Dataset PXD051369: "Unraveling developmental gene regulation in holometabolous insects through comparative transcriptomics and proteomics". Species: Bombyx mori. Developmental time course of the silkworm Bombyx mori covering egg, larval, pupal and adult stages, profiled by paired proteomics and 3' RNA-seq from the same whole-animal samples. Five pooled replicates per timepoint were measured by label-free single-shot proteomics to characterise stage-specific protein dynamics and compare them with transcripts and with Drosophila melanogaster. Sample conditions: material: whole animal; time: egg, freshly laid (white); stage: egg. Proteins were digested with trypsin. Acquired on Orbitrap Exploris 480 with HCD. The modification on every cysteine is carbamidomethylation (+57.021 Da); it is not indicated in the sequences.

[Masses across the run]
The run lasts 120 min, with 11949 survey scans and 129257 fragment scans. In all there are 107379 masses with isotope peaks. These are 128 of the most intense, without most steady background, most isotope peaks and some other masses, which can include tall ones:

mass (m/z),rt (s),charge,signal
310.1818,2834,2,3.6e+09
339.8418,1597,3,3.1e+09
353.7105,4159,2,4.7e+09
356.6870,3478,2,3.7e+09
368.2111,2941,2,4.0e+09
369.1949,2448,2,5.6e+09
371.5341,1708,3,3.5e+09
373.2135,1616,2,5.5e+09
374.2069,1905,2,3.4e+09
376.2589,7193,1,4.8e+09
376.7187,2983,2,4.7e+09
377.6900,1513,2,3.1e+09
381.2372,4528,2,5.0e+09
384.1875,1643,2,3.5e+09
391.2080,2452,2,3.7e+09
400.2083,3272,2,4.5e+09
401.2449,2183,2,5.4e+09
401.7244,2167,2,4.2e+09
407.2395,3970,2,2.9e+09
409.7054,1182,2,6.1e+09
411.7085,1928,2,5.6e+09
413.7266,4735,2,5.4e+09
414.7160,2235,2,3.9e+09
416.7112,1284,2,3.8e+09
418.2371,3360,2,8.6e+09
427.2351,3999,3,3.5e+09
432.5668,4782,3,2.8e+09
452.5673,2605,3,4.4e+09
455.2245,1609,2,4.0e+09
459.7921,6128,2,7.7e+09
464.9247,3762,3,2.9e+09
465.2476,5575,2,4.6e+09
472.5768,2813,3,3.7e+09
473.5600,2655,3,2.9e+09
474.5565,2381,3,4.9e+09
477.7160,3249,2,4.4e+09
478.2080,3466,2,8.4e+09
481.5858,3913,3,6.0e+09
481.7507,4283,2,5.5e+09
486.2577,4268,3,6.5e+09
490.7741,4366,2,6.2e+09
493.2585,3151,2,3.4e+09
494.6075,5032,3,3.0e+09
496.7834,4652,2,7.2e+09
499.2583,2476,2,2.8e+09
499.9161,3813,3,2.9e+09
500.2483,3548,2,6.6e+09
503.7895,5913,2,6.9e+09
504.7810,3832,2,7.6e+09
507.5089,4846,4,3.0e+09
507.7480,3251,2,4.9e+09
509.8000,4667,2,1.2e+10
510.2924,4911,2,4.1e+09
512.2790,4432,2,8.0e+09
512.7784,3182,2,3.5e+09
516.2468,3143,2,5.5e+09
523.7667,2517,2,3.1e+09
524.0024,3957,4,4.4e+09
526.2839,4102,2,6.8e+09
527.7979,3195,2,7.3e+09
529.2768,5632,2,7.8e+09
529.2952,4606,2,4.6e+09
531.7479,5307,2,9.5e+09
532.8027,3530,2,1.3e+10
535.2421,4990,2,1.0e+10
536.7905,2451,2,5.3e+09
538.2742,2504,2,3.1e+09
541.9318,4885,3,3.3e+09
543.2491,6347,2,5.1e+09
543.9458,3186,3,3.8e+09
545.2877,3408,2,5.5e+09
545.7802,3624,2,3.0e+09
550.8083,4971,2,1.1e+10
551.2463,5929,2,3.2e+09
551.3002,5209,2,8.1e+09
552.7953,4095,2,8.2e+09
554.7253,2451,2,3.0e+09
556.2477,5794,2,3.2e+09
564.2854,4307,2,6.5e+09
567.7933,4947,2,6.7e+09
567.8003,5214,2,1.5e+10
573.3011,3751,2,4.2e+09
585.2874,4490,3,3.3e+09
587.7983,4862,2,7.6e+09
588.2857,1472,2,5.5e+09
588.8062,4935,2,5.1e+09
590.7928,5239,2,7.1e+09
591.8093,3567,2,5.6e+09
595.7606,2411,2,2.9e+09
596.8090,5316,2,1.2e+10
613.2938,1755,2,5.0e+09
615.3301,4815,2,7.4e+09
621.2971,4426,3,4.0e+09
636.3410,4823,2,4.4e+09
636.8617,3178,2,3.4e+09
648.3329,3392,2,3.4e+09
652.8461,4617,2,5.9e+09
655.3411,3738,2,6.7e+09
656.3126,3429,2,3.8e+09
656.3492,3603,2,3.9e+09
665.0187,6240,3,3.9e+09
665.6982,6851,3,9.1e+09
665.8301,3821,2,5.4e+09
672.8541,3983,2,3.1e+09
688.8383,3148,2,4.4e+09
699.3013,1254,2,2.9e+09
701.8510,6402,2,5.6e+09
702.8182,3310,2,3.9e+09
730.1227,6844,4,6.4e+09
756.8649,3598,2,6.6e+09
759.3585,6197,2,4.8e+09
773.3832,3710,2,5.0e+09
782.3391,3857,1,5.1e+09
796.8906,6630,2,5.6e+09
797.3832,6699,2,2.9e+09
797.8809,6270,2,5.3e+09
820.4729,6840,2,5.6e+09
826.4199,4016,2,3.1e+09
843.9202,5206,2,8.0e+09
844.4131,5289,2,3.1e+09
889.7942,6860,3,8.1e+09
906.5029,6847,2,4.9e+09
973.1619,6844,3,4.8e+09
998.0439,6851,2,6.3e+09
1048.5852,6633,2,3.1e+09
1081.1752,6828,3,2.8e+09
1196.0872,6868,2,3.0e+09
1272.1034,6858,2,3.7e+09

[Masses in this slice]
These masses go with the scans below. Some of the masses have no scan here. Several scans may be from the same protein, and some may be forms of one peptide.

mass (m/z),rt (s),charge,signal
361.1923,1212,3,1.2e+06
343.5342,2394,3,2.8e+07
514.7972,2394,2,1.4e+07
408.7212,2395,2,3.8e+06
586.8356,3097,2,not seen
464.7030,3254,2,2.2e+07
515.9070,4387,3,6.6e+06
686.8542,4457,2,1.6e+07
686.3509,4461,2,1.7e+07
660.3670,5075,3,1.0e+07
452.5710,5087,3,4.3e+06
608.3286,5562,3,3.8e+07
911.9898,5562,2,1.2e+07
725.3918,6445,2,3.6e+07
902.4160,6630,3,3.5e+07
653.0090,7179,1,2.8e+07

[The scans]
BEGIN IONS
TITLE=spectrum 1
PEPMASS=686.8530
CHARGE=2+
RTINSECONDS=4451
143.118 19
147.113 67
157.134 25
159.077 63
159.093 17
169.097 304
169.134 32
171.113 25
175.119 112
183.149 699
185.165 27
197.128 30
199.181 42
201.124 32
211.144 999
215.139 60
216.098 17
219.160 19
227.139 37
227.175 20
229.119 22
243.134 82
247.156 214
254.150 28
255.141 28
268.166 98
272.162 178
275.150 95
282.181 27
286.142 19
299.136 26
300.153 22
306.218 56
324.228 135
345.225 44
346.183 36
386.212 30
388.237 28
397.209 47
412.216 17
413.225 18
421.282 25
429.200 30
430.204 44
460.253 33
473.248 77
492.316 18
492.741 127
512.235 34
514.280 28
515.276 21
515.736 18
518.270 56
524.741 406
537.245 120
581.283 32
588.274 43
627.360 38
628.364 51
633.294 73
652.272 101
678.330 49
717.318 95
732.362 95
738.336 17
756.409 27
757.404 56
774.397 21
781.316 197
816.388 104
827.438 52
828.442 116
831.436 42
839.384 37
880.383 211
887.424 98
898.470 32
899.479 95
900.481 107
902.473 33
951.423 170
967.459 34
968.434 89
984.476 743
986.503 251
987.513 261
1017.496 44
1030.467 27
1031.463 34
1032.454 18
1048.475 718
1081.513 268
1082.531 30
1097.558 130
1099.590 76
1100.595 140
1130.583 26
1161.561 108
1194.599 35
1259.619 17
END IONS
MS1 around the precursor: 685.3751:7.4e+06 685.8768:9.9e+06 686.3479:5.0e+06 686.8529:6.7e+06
Marked peaks: y1 = 175.12 | y4 = 537.25 | y5 = 652.27 | y6 = 781.32 | y7 = 880.38 | y8 = 951.42 | y9 = 1048.48 | y9^2 = 524.74 | y10 = 1161.56 | y10^2 = 581.28 | b2 = 211.14 | b3 = 324.23 | b4 = 421.28 | b5 = 492.32 | y4-CH4SO = 473.25 | y5-CH4SO = 588.27 | y6-CH4SO = 717.32 | y7-CH4SO = 816.39 | y8-CH4SO = 887.42 | y9-CH4SO = 984.48 | y9-H2O = 1030.47 | y9-CH4SO^2 = 492.74 | y9-H2O^2 = 515.74 | y10-CH4SO = 1097.56 | b3-H2O = 306.22 | a2 = 183.15 | int AV-CO = 143.12 | int PA = 169.10 | int AV = 171.11 | int VE-CO = 201.12 | int VE = 229.12 | int PAV = 268.17 | int LPA = 282.18 | int AVE = 300.15 | int PAVE = 397.21 | int PAVED = 512.24 | y9-H2O iso1 = 1031.46
Peptide candidates:
* LPLPAVEDTM(ox)NR isolated at M+1, probability 99%
Source protein: carnitine O-palmitoyltransferase (101737109, A0A8R2AIX3)

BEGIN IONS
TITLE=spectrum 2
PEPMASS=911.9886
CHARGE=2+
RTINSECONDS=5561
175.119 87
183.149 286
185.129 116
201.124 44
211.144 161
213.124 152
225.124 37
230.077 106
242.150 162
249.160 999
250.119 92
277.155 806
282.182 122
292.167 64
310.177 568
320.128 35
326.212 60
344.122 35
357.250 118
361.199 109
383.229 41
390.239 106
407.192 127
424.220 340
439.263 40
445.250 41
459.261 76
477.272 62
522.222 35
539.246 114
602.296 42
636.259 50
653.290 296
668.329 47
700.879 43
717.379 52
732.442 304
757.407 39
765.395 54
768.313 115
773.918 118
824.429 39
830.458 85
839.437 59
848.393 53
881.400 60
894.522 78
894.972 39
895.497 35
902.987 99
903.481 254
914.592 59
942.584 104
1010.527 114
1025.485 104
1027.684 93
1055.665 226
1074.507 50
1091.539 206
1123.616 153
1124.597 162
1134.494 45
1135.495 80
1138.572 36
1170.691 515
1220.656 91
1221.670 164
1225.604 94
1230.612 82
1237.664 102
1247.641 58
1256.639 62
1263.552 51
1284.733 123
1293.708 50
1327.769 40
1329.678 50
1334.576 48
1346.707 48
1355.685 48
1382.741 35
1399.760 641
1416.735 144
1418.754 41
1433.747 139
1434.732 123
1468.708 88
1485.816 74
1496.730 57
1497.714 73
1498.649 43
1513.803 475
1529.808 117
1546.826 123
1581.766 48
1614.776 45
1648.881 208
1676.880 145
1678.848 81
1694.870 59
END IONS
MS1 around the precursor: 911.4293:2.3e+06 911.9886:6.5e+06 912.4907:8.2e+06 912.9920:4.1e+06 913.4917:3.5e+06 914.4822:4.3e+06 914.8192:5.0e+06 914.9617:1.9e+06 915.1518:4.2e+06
Marked peaks: y2 = 310.18 | y3 = 424.22 | y4 = 539.25 | y5 = 653.29 | y6 = 768.31 | y7 = 881.40 | y9 = 1091.54 | y10 = 1247.64 | y11 = 1346.71 | y12 = 1433.75 | y12^2 = 717.38 | y13 = 1546.83 | y13^2 = 773.92 | y14^2 = 830.46 | b2 = 277.16 | b3 = 390.24 | b4 = 477.27 | b6 = 732.44 | b8 = 942.58 | b9 = 1055.67 | b10 = 1170.69 | b11 = 1284.73 | b12 = 1399.76 | b13 = 1513.80 | b13^2 = 757.41 | b14 = 1676.88 | y2-H2O = 292.17 | y3-NH3 = 407.19 | y4-NH3 = 522.22 | y5-NH3 = 636.26 | y9-NH3 = 1074.51 | y10-NH3 = 1230.61 | y11-NH3 = 1329.68 | y13-NH3 = 1529.81 | b4-H2O = 459.26 | b12-NH3 = 1382.74 | a2 = 249.16 | a13 = 1485.82 | a14 = 1648.88 | precursor-H2O^2 = 902.99 | precursor-NH3^2 = 903.48 | int PL-CO = 183.15 | int LS = 201.12 | int PL = 211.14 | int DN = 230.08 | int NDN = 344.12 | int PLLDND = 668.33
Peptide candidates:
* YLLSVRPLLDNDNYK, probability 99%
Source protein: carnitine O-palmitoyltransferase (101737109, A0A8R2AIX3)

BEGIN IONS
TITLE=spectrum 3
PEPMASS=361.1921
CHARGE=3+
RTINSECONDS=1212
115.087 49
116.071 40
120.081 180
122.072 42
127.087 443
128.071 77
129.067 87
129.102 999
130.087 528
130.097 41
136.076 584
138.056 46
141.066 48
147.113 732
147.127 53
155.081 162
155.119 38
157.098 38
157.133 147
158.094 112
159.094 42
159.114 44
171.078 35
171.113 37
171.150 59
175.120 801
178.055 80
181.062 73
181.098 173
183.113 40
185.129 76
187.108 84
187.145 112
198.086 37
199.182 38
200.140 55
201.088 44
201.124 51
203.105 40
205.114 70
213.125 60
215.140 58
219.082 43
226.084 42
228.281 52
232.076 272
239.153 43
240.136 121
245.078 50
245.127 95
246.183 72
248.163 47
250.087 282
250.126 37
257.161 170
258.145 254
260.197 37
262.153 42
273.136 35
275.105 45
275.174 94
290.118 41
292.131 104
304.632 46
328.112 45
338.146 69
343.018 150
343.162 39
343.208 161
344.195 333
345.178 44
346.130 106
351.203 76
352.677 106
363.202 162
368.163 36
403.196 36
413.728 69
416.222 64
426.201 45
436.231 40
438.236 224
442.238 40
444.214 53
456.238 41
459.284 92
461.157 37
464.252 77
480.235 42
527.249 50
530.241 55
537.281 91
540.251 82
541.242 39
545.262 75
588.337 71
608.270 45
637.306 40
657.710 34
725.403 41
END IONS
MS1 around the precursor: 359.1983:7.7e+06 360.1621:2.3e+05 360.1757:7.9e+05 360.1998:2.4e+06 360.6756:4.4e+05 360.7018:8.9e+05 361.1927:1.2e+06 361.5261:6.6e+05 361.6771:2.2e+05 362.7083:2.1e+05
Marked peaks: y1 = 147.11 | y2 = 275.17 | y4 = 459.28 | y5 = 588.34 | y6 = 725.40 | y6^2 = 363.20 | y7^2 = 413.73 | y8^2 = 464.25 | b2 = 155.08 | y1-H2O = 129.10 | y1-NH3 = 130.09 | y2-H2O = 257.16 | y2-NH3 = 258.15 | a2 = 127.09 | int HEA = 338.15
Peptide candidates:
* GPTTHEAIQK, probability 99%
Source protein: Charged multivesicular body protein 4b (A0A8R2AFM3)

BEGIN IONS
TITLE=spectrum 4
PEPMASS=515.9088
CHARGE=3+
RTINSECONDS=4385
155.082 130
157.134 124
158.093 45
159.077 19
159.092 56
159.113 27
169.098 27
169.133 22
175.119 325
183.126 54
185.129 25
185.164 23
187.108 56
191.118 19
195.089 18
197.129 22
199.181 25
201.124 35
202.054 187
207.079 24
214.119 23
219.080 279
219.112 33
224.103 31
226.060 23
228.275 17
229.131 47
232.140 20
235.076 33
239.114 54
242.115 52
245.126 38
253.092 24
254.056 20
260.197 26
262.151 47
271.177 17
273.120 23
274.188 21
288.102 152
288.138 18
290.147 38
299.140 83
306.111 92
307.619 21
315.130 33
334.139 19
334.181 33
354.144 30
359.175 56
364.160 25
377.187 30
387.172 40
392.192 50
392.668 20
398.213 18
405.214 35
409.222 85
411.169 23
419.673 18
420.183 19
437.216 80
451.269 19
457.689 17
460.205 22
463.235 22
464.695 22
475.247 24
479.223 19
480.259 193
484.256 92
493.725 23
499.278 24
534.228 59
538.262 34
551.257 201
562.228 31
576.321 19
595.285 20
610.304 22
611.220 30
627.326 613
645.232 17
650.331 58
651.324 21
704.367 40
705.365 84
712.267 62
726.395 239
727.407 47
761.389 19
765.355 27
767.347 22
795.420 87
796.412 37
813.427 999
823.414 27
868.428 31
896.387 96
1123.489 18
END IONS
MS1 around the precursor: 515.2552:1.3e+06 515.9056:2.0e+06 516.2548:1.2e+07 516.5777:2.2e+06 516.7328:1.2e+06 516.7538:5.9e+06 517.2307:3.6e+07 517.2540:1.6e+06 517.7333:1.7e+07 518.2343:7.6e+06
Marked peaks: y1 = 175.12 | y2 = 290.15 | y3 = 437.22 | y3^2 = 219.11 | y4 = 551.26 | y5 = 650.33 | y6 = 765.36 | y9 = 1123.49 | b2 = 185.13 | b5 = 538.26 | b6 = 595.29 | b8 = 896.39 | y1-NH3 = 158.09 | y2-NH3 = 273.12 | y4-NH3 = 534.23 | a2 = 157.13 | imm W = 159.09
Peptide candidates:
* AITHDGWDVNFDR, probability 99%
Source protein: carnitine O-palmitoyltransferase (101737109, A0A8R2AIX3)

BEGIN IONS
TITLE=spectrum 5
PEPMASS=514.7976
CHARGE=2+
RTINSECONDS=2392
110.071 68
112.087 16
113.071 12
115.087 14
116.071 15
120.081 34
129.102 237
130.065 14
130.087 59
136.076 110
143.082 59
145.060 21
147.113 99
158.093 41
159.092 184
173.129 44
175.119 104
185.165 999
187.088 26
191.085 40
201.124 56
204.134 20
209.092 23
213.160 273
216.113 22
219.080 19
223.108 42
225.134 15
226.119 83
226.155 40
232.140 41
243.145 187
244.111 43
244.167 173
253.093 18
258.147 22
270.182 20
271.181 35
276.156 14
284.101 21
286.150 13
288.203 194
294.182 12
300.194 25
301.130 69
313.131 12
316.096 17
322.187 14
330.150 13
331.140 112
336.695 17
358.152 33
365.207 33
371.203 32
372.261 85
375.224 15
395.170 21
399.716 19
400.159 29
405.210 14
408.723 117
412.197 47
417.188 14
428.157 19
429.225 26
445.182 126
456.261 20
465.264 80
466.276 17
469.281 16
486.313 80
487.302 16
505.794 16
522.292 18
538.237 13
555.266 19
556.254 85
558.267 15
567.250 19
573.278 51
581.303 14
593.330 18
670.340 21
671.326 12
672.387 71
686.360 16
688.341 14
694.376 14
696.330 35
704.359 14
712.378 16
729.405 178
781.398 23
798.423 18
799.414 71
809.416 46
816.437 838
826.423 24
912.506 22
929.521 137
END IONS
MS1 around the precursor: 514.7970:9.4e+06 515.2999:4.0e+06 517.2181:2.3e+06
Marked peaks: y1 = 147.11 | y2 = 244.17 | y3 = 372.26 | y5 = 672.39 | y5^2 = 336.70 | y6 = 729.41 | y6^2 = 365.21 | y7 = 816.44 | y7^2 = 408.72 | y8 = 929.52 | y8^2 = 465.26 | b2 = 213.16 | b3 = 300.19 | y1-H2O = 129.10 | y1-NH3 = 130.09 | y2-H2O = 226.16 | y4-NH3 = 469.28 | y6-NH3 = 712.38 | y7-H2O = 798.42 | y7-NH3 = 799.41 | y7-H2O^2 = 399.72 | y8-H2O^2 = 456.26 | a2 = 185.17 | precursor-H2O^2 = 505.79 | int SG = 145.06 | int LS-CO = 173.13 | int LS = 201.12 | int GW-CO = 216.11 | int NK = 243.15 | int GW = 244.11 | int LSG = 258.15 | int WN = 301.13 | int SGW-H2O = 313.13 | int SGW = 331.14 | int GWN = 358.15 | int WNK = 429.23 | int SGWN = 445.18 | imm W = 159.09
Peptide candidates:
* VLSGWNKPK, probability 99%
Source protein: carnitine O-palmitoyltransferase (101737109, A0A8R2AIX3)

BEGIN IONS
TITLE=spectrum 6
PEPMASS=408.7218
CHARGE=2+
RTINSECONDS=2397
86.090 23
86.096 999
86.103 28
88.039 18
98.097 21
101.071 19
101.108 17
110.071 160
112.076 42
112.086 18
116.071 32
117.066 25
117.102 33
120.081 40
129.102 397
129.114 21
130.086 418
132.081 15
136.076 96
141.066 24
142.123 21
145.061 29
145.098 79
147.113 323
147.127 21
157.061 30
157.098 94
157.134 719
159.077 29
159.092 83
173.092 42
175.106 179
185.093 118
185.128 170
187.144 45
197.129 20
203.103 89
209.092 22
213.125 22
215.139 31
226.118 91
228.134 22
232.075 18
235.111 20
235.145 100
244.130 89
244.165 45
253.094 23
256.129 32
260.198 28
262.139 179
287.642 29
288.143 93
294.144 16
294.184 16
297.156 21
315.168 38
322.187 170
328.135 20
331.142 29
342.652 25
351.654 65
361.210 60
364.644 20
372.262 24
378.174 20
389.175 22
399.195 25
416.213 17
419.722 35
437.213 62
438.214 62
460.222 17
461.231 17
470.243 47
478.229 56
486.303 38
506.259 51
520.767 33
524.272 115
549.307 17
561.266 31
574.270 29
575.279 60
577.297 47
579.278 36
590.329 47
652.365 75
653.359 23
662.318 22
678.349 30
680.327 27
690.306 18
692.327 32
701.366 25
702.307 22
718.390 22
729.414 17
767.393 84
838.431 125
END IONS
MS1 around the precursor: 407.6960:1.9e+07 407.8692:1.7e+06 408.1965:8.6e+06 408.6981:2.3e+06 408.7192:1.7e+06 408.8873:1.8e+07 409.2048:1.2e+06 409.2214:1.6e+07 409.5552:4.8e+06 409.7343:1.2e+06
Compared with scan 5, the neutral mass is about 212.15 Da lighter. The two peak together, so the shorter may have broken off the longer in the ion source. Shared peaks include that scan's y1, y2, y3 and y6.
Marked peaks: y1 = 147.11 | y2 = 244.17 | y3 = 372.26 | y4 = 486.30 | y6 = 729.41 | b2 = 145.06 | b3 = 331.14 | y1-H2O = 129.10 | y1-NH3 = 130.09 | y4-NH3^2 = 235.15 | a2 = 117.07 | imm K = 101.11 | imm W = 159.09
Peptide candidates:
* SGWNKPK, probability 98%
Source protein: carnitine O-palmitoyltransferase (101737109, A0A8R2AIX3)

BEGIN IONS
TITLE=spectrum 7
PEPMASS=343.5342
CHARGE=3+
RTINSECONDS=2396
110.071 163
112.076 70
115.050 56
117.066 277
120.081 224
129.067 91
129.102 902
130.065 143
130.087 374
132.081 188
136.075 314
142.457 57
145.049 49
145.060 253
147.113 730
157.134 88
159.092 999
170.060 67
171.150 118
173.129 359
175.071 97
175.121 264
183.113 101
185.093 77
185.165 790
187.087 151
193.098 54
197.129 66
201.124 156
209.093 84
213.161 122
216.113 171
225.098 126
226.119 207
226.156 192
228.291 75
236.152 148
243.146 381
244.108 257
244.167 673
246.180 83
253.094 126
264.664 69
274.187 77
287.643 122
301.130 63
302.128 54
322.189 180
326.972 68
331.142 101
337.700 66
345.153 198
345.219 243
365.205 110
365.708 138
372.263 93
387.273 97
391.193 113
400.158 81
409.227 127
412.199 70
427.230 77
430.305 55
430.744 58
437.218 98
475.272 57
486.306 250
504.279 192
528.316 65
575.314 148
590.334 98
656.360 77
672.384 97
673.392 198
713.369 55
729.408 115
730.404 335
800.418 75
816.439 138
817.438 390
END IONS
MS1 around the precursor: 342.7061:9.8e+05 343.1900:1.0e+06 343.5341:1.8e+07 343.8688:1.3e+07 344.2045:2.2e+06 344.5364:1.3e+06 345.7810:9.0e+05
Same neutral mass as scan 5, at another charge and at about the same time. The peaks in common include that scan's b2, y1, y2, y3, y5, y6, y6^2 and y7.
Marked peaks: y1 = 147.11 | y2 = 244.17 | y3 = 372.26 | y4 = 486.31 | y5 = 672.38 | y6 = 729.41 | y6^2 = 365.21 | y7 = 816.44 | b2 = 213.16 | y1-H2O = 129.10 | y1-NH3 = 130.09 | y2-H2O = 226.16 | a2 = 185.17 | int SGW = 331.14 | imm W = 159.09
Peptide candidates:
* VLSGWNKPK, probability 99%
Source protein: carnitine O-palmitoyltransferase (101737109, A0A8R2AIX3)

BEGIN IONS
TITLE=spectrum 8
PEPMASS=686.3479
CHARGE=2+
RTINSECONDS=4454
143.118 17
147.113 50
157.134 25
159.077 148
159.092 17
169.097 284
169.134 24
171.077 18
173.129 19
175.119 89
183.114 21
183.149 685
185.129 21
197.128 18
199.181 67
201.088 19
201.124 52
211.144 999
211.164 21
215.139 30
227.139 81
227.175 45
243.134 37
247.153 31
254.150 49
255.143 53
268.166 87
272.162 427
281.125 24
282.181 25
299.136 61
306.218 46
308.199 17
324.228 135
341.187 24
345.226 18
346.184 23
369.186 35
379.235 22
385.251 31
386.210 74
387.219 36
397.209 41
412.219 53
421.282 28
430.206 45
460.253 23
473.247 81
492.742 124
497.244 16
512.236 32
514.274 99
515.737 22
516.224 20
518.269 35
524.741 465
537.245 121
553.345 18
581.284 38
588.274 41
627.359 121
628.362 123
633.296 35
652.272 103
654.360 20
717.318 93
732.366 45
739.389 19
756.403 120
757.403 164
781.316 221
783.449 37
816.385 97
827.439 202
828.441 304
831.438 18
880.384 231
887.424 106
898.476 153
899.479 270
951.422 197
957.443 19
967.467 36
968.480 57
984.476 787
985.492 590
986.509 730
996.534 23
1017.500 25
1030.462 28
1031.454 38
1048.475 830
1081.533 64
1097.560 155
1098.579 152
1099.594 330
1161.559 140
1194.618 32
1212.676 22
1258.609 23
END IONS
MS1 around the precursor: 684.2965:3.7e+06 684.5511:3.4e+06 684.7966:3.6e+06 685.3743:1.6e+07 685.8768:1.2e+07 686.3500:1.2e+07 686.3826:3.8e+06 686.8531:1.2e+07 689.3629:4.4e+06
Marked peaks: y1 = 175.12 | y4 = 537.25 | y5 = 652.27 | y6 = 781.32 | y7 = 880.38 | y8 = 951.42 | y9 = 1048.48 | y9^2 = 524.74 | y10 = 1161.56 | y10^2 = 581.28 | y11 = 1258.61 | b2 = 211.14 | b3 = 324.23 | b4 = 421.28 | y4-CH4SO = 473.25 | y5-CH4SO = 588.27 | y6-CH4SO = 717.32 | y7-CH4SO = 816.39 | y8-CH4SO = 887.42 | y9-CH4SO = 984.48 | y9-H2O = 1030.46 | y9-NH3 = 1031.45 | y9-CH4SO^2 = 492.74 | y9-H2O^2 = 515.74 | y9-NH3^2 = 516.22 | y10-CH4SO = 1097.56 | y11-CH4SO = 1194.62 | b3-H2O = 306.22 | a2 = 183.15 | int PAV = 268.17 | int LPA = 282.18 | int PLP = 308.20 | int PLPA = 379.24 | int PAVE = 397.21 | int PAVED = 512.24
Peptide candidates:
* LPLPAVEDTM(ox)NR, probability 99%
Source protein: carnitine O-palmitoyltransferase (101737109, A0A8R2AIX3)

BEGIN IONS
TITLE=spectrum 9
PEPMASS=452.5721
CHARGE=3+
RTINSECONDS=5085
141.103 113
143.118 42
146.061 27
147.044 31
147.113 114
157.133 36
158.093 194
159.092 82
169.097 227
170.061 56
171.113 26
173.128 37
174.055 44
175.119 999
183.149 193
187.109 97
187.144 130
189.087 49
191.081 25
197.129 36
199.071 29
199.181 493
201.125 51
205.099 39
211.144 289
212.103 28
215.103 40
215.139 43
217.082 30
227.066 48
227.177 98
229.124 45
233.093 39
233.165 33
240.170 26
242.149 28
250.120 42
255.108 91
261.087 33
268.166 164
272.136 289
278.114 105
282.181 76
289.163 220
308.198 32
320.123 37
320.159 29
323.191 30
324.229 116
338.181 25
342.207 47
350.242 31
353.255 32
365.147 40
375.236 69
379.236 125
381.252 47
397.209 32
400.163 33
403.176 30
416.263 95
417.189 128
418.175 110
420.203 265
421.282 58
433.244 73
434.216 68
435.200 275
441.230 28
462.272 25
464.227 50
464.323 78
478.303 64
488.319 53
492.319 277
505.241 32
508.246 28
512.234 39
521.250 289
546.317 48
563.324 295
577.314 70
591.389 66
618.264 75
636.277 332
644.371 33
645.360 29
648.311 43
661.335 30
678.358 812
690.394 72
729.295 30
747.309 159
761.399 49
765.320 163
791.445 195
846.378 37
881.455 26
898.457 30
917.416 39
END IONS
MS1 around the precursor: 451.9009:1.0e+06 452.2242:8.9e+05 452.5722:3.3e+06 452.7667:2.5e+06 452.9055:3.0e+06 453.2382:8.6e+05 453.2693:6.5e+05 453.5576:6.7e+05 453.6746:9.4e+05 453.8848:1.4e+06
Against scan 8, this peptide measures about 15.99 Da lighter. The peaks in common include scan 8's b2, b3, b4 and y1. Shifted by that mass: that scan's y4 to 521.25, y5 to 636.28, y6 to 765.32.
Marked peaks: y1 = 175.12 | y2 = 289.16 | y3 = 420.20 | y4 = 521.25 | y5 = 636.28 | y6 = 765.32 | b2 = 211.14 | b3 = 324.23 | b4 = 421.28 | b5 = 492.32 | b6 = 591.39 | y1-NH3 = 158.09 | y2-NH3 = 272.14 | y3-NH3 = 403.18 | y5-H2O = 618.26 | y6-H2O = 747.31 | y7-H2O = 846.38 | y8-H2O = 917.42 | a2 = 183.15 | a5 = 464.32 | precursor^2 = 678.36 | int PAV = 268.17 | int LPA = 282.18 | int PLP = 308.20 | int PLPA = 379.24 | int LPAV = 381.25 | int PAVE = 397.21 | int PLPAV = 478.30 | int PAVED = 512.23
Peptide candidates:
* LPLPAVEDTMNR, probability 99%
Source protein: carnitine O-palmitoyltransferase (101737109, A0A8R2AIX3)

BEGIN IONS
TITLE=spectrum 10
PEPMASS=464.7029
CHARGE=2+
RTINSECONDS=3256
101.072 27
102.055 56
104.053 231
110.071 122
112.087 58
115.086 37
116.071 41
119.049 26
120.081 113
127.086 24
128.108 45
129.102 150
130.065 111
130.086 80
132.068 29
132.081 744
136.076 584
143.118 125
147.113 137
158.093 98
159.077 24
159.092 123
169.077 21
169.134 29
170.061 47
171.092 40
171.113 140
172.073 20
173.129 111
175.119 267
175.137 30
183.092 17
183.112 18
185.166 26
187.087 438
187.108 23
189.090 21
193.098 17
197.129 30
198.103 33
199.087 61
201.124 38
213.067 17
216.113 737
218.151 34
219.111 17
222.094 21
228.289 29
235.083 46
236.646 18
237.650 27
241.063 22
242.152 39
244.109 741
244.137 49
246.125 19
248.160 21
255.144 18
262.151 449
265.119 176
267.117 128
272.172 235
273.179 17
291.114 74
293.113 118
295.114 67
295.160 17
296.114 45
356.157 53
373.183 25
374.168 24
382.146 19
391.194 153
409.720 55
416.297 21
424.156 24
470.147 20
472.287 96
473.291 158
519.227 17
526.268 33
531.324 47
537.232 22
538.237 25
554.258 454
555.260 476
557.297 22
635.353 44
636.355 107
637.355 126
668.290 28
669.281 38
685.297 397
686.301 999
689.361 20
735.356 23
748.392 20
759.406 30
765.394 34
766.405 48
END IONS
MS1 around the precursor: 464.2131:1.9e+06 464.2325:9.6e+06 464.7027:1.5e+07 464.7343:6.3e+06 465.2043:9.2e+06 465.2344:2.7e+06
Marked peaks: y1 = 175.12 | y2 = 262.15 | y3 = 391.19 | y4 = 554.26 | y5 = 685.30 | b2 = 244.11 | y1-NH3 = 158.09 | y2-H2O = 244.14 | y3-H2O = 373.18 | y3-NH3 = 374.17 | y4-NH3 = 537.23 | a2 = 216.11 | int MYE = 424.16 | imm E = 102.06 | imm M = 104.05 | imm R-NH3 = 112.09 | imm Y = 136.08 | imm W = 159.09
Peptide candidates:
* GWMYESR, probability 98%
Source protein: carnitine O-palmitoyltransferase (101737109, A0A8R2AIX3)

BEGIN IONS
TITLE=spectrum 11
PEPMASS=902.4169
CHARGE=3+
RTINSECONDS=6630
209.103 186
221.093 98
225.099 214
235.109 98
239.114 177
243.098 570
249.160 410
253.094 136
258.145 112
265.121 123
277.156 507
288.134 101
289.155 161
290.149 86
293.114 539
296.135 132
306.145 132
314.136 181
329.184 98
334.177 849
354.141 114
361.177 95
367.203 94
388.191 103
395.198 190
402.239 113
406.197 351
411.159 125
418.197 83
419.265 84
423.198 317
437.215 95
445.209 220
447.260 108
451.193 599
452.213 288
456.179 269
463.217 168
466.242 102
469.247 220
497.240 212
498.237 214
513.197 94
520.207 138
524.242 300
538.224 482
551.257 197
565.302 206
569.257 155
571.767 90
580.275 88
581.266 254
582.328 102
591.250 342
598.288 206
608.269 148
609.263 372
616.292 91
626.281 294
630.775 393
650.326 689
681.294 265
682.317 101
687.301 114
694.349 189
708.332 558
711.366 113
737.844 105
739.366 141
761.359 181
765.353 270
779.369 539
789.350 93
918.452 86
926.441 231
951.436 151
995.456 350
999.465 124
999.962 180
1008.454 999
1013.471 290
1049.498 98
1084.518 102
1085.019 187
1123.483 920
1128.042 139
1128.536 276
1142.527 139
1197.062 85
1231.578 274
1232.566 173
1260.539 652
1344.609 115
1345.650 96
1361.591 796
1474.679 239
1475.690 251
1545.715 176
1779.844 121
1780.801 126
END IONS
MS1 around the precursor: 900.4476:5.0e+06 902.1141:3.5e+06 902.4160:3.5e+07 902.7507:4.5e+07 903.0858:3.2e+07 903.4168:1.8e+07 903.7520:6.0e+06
Against scan 4, this peptide measures about 1159.52 Da heavier. Shared peaks include that scan's y2, y3, y4, y5, y6 and y9.
Marked peaks: y2 = 290.15 | y3 = 437.22 | y4 = 551.26 | y5 = 650.33 | y6 = 765.35 | y7 = 951.44 | y8 = 1008.45 | y9 = 1123.48 | y10 = 1260.54 | y10^2 = 630.78 | y11 = 1361.59 | y11^2 = 681.29 | y12 = 1474.68 | y12^2 = 737.84 | y13 = 1545.72 | y17^2 = 999.47 | y19^2 = 1084.52 | y20^2 = 1128.04 | b2 = 243.10 | b3 = 314.14 | b4 = 451.19 | b5 = 538.22 | b6 = 609.26 | b7 = 708.33 | b8 = 779.37 | b9 = 926.44 | b10 = 1013.47 | b12 = 1231.58 | b12^2 = 616.29 | b6-H2O = 591.25 | b6-H2O^2 = 296.14 | b8-H2O = 761.36 | b10-H2O = 995.46 | b10-H2O^2 = 498.24 | b11-H2O = 1142.53 | b11-H2O^2 = 571.77 | a4 = 423.20 | a6 = 581.27 | int AH = 209.10 | int HS = 225.10 | int FS = 235.11 | int TH = 239.11 | int HD = 253.09 | int SAV = 258.15 | int AFS-H2O = 288.13 | int AFS = 306.15 | int SAVA = 329.18 | int THD = 354.14 | y17^2 iso1 = 999.96 | y19^2 iso1 = 1085.02 | y20^2 iso1 = 1128.54 | y12 iso1 = 1475.69
Peptide candidates:
* (ac)-AEAHSAVAFSFAITHDGWDVNFDR, probability 99%
Source protein: carnitine O-palmitoyltransferase (101737109, A0A8R2AIX3)

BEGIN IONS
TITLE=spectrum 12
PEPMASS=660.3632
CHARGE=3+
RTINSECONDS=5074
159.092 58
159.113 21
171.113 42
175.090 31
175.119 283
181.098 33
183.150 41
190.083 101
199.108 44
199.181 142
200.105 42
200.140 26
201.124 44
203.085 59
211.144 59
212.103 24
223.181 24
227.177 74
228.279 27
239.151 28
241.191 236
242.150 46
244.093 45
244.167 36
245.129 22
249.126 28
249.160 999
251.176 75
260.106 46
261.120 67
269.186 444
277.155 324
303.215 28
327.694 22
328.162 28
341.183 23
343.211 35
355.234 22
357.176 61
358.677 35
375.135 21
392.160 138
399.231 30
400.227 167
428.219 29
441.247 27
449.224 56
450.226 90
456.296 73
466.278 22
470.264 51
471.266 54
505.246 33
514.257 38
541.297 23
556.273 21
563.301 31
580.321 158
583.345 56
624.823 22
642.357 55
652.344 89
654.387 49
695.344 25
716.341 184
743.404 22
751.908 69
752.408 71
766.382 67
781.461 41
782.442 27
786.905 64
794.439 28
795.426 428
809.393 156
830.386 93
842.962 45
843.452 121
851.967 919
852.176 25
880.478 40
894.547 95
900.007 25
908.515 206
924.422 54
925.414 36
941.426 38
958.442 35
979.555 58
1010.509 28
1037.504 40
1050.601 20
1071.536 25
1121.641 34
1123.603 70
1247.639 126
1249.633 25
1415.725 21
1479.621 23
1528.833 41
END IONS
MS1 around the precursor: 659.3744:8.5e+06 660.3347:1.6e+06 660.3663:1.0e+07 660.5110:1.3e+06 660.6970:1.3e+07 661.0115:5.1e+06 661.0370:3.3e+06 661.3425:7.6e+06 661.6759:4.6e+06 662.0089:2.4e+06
Against scan 2, this peptide measures about 156.11 Da heavier. The peaks in common include scan 2's b2. Moved by the same mass: scan 2's y2 to 466.28 (y3 here), y3 to 580.32 (y4 here), y4 to 695.34 (y5 here), y5 to 809.39 (y6 here), y6 to 924.42 (y7 here).
Marked peaks: y1 = 175.12 | y2 = 303.22 | y3 = 466.28 | y4 = 580.32 | y5 = 695.34 | y6 = 809.39 | y7 = 924.42 | y8 = 1037.50 | y10 = 1247.64 | y12^2 = 751.91 | y13^2 = 795.43 | y14^2 = 851.97 | y15^2 = 908.52 | b2 = 277.16 | y13-NH3^2 = 786.91 | y14-H2O^2 = 842.96 | y14-NH3^2 = 843.45 | a2 = 249.16 | int PL-CO = 183.15 | int LS = 201.12 | int PL = 211.14 | int SVR = 343.21 | int LSVR = 456.30 | y12^2 iso1 = 752.41
Peptide candidates:
* YLLSVRPLLDNDNYKR, probability 99%
Source protein: carnitine O-palmitoyltransferase (101737109, A0A8R2AIX3)
Further peaks fit a co-eluting peptide: ILQDIAQQLQNPNNM(ox)PK [z=3] - b2 = 227.18 | y2 = 244.17 | b3 = 355.23 | b4 = 470.26 | y4 = 505.25 | b5 = 583.35 | b6 = 654.39 | y6 = 716.34 | b7 = 782.44 | y7 = 830.39 | y8 = 958.44

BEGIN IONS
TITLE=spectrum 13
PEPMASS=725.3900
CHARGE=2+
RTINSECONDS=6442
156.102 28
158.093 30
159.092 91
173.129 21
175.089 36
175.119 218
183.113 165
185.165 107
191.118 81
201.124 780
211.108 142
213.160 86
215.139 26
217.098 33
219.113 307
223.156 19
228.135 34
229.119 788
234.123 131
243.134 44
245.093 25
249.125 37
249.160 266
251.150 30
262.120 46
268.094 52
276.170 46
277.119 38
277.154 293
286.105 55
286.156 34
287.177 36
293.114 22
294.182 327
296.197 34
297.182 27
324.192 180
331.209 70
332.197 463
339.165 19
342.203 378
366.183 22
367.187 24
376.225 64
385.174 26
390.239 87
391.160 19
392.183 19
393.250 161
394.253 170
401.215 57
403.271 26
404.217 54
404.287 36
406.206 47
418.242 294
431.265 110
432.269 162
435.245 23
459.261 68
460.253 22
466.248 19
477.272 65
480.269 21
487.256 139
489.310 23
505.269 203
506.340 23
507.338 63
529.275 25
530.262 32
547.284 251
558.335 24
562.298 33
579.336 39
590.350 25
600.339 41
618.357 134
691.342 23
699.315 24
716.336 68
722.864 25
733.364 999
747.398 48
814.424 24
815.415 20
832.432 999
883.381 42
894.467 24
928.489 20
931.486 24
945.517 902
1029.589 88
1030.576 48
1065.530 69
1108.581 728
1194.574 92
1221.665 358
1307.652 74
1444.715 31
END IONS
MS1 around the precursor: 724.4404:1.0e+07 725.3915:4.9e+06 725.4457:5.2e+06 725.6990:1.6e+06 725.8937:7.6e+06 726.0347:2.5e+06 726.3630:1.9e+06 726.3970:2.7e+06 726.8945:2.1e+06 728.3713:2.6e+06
Marked peaks: y1 = 175.12 | y3 = 331.21 | y4 = 418.24 | y5 = 547.28 | y6 = 733.36 | y6^2 = 367.19 | y7 = 832.43 | y8 = 945.52 | y9 = 1108.58 | y10 = 1221.67 | b2 = 229.12 | b3 = 342.20 | b4 = 505.27 | b5 = 618.36 | y1-NH3 = 158.09 | y4-NH3 = 401.22 | y5-H2O = 529.28 | y5-NH3 = 530.26 | y6-NH3 = 716.34 | y7-H2O = 814.42 | y8-NH3 = 928.49 | b2-H2O = 211.11 | b3-H2O = 324.19 | b4-H2O = 487.26 | b5-H2O = 600.34 | a2 = 201.12 | a4 = 477.27 | int VL-CO = 185.17 | int VL = 213.16 | int LY-CO = 249.16 | int LY = 277.15 | int VW = 286.16 | int VLY = 376.23 | int LYL = 390.24 | int VLYL = 489.31 | imm W = 159.09
Peptide candidates:
* EVLYLVWESGVR, probability 99%
Source protein: carnitine O-palmitoyltransferase (101737109, A0A8R2AIX3)
Further peaks fit a co-eluting peptide: NFELNIHLEGNFELTGATR [z=3] - b2 = 262.12 | y2 = 276.17 | b3 = 391.16 | y7 = 747.40 | y8 = 894.47 | y10 = 1065.53 | y11 = 1194.57 | y13 = 1444.72

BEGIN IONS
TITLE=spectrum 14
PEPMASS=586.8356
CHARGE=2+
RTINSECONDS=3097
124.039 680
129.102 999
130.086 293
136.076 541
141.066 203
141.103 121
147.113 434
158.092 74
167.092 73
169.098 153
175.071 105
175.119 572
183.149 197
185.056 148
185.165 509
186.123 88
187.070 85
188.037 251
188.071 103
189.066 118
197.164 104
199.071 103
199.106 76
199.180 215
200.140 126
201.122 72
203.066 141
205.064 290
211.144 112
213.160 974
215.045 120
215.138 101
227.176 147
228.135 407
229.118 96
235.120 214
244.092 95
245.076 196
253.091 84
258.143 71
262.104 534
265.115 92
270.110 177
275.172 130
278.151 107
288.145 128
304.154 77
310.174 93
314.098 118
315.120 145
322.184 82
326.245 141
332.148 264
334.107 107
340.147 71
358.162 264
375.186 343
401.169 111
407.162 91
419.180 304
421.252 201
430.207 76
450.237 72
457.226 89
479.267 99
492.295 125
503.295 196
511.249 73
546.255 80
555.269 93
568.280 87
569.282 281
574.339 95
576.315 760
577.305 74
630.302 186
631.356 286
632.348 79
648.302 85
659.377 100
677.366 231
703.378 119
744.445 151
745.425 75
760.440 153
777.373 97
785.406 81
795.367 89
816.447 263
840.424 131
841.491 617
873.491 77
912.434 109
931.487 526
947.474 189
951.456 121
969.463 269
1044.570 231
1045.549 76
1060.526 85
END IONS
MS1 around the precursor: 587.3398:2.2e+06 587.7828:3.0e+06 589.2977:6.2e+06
Marked peaks: y1 = 175.12 | y5 = 574.34 | y6 = 703.38 | y7 = 816.45 | y8 = 931.49 | y9 = 1044.57 | y1-NH3 = 158.09
Peptide candidates:
* KIDLEVQTAR, probability 90%
Source protein: Charged multivesicular body protein 4b (A0A8R2AFM3)

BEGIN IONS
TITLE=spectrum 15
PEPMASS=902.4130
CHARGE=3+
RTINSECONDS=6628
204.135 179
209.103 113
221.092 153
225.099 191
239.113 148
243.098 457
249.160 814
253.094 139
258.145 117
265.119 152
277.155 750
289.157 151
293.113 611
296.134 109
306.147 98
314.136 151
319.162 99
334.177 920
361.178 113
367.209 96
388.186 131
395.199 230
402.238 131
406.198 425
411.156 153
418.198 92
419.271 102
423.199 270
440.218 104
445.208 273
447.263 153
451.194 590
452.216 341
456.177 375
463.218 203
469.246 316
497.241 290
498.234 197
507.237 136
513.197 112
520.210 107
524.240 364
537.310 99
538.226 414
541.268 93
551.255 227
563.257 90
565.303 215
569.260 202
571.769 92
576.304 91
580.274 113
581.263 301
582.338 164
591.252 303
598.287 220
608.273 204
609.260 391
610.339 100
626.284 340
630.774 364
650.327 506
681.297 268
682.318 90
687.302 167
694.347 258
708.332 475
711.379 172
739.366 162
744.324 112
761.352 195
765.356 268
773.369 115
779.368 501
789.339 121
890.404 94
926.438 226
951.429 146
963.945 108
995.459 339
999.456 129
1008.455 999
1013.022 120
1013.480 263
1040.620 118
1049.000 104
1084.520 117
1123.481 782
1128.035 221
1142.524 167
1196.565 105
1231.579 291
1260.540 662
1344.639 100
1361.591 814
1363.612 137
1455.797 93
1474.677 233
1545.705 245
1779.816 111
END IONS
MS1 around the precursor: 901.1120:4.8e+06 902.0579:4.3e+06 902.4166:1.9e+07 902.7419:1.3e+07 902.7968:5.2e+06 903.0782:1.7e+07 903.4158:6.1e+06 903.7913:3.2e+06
Same precursor as scan 11 and at about the same time. Shared peaks include scan 11's y10^2, y11, y11^2, y12, y13, y17^2, y19^2 and y20^2.
Marked peaks: y4 = 551.26 | y5 = 650.33 | y6 = 765.36 | y7 = 951.43 | y8 = 1008.46 | y9 = 1123.48 | y10 = 1260.54 | y10^2 = 630.77 | y11 = 1361.59 | y11^2 = 681.30 | y12 = 1474.68 | y13 = 1545.71 | y13^2 = 773.37 | y15 = 1779.82 | y15^2 = 890.40 | y16^2 = 963.95 | y17^2 = 999.46 | y18^2 = 1049.00 | y19^2 = 1084.52 | y20^2 = 1128.04 | y21^2 = 1196.57 | b2 = 243.10 | b3 = 314.14 | b4 = 451.19 | b5 = 538.23 | b6 = 609.26 | b7 = 708.33 | b8 = 779.37 | b9 = 926.44 | b10 = 1013.48 | b10^2 = 507.24 | b12 = 1231.58 | b13 = 1344.64 | b5-H2O = 520.21 | b6-H2O = 591.25 | b6-H2O^2 = 296.13 | b8-H2O = 761.35 | b10-H2O = 995.46 | b10-H2O^2 = 498.23 | b11-H2O = 1142.52 | b11-H2O^2 = 571.77 | a4 = 423.20 | int AH = 209.10 | int HS = 225.10 | int TH = 239.11 | int HD = 253.09 | int SAV = 258.15 | int AFS = 306.15
Peptide candidates:
* (ac)-AEAHSAVAFSFAITHDGWDVNFDR, probability 90%
Source protein: carnitine O-palmitoyltransferase (101737109, A0A8R2AIX3)

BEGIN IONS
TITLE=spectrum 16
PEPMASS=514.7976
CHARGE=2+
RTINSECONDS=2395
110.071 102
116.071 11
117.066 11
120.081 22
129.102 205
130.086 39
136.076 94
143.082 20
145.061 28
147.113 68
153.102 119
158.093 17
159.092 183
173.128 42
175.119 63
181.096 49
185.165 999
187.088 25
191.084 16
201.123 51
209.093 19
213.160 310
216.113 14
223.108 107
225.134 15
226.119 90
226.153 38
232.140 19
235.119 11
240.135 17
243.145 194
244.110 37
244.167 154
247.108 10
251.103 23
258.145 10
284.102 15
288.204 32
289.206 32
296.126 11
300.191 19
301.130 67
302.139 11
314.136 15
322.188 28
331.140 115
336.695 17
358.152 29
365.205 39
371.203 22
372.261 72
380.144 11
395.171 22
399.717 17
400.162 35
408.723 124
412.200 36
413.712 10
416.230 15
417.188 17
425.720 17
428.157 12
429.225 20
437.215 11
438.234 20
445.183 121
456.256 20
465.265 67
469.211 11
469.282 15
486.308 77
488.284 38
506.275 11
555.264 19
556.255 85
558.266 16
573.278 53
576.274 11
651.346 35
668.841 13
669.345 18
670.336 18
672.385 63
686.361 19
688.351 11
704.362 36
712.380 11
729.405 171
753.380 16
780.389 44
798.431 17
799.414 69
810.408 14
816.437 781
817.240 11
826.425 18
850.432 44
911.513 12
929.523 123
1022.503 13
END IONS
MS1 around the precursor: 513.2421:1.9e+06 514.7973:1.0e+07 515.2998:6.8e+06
Same precursor as scan 5 and at about the same time. The peaks in common include that scan's y5, y5^2, y6, y6^2, y7, y7^2, y8 and y8^2.
Marked peaks: y1 = 147.11 | y2 = 244.17 | y3 = 372.26 | y4 = 486.31 | y5 = 672.39 | y5^2 = 336.70 | y6 = 729.41 | y6^2 = 365.21 | y7 = 816.44 | y7^2 = 408.72 | y8 = 929.52 | y8^2 = 465.27 | b2 = 213.16 | b3 = 300.19 | y1-H2O = 129.10 | y1-NH3 = 130.09 | y2-H2O = 226.15 | y4-NH3 = 469.28 | y6-NH3 = 712.38 | y7-H2O = 798.43 | y7-NH3 = 799.41 | y7-H2O^2 = 399.72 | y8-H2O = 911.51 | y8-H2O^2 = 456.26 | a2 = 185.17 | int SG-CO = 117.07 | int SG = 145.06 | int LS-CO = 173.13 | int LS = 201.12 | int GW-CO = 216.11 | int LSG-H2O = 240.14 | int NK = 243.15 | int GW = 244.11 | int LSG = 258.15 | int WN = 301.13 | int SGW = 331.14 | int GWN = 358.15 | int WNK = 429.23 | int SGWN = 445.18 | imm W = 159.09
Peptide candidates:
* VLSGWNKPK, probability 99%
Source protein: carnitine O-palmitoyltransferase (101737109, A0A8R2AIX3)

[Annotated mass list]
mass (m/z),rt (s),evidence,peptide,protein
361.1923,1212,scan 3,GPTTHEAIQK,Charged multivesicular body protein 4b (A0A8R2AFM3)
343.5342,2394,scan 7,VLSGWNKPK,carnitine O-palmitoyltransferase (A0A8R2AIX3)
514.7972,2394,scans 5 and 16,VLSGWNKPK,carnitine O-palmitoyltransferase (A0A8R2AIX3)
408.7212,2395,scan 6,SGWNKPK,carnitine O-palmitoyltransferase (A0A8R2AIX3)
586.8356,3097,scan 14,KIDLEVQTAR,Charged multivesicular body protein 4b (A0A8R2AFM3)
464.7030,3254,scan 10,GWMYESR,carnitine O-palmitoyltransferase (A0A8R2AIX3)
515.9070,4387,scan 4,AITHDGWDVNFDR,carnitine O-palmitoyltransferase (A0A8R2AIX3)
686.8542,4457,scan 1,LPLPAVEDTM(ox)NR isolated at M+1,carnitine O-palmitoyltransferase (A0A8R2AIX3)
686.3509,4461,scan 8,LPLPAVEDTM(ox)NR,carnitine O-palmitoyltransferase (A0A8R2AIX3)
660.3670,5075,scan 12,YLLSVRPLLDNDNYKR,carnitine O-palmitoyltransferase (A0A8R2AIX3)
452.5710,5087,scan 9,LPLPAVEDTMNR,carnitine O-palmitoyltransferase (A0A8R2AIX3)
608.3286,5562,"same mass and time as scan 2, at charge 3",YLLSVRPLLDNDNYK,carnitine O-palmitoyltransferase (A0A8R2AIX3)
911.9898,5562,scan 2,YLLSVRPLLDNDNYK,carnitine O-palmitoyltransferase (A0A8R2AIX3)
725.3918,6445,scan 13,EVLYLVWESGVR,carnitine O-palmitoyltransferase (A0A8R2AIX3)
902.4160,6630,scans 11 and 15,(ac)-AEAHSAVAFSFAITHDGWDVNFDR,carnitine O-palmitoyltransferase (A0A8R2AIX3)
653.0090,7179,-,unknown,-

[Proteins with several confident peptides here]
- Scans 1, 2, 4, 5, 6, 7, 8, 9, 10, 11, 12, 13, 15 and 16: 9 peptides of carnitine O-palmitoyltransferase (101737109, A0A8R2AIX3). These scans cover residues 2-37, 130-136, 155-163 and 174-201 of its 778 residues.
- Scans 3 and 14: 2 peptides of Charged multivesicular body protein 4b (A0A8R2AFM3). These scans cover residues 16-25 and 43-52 of its 222 residues.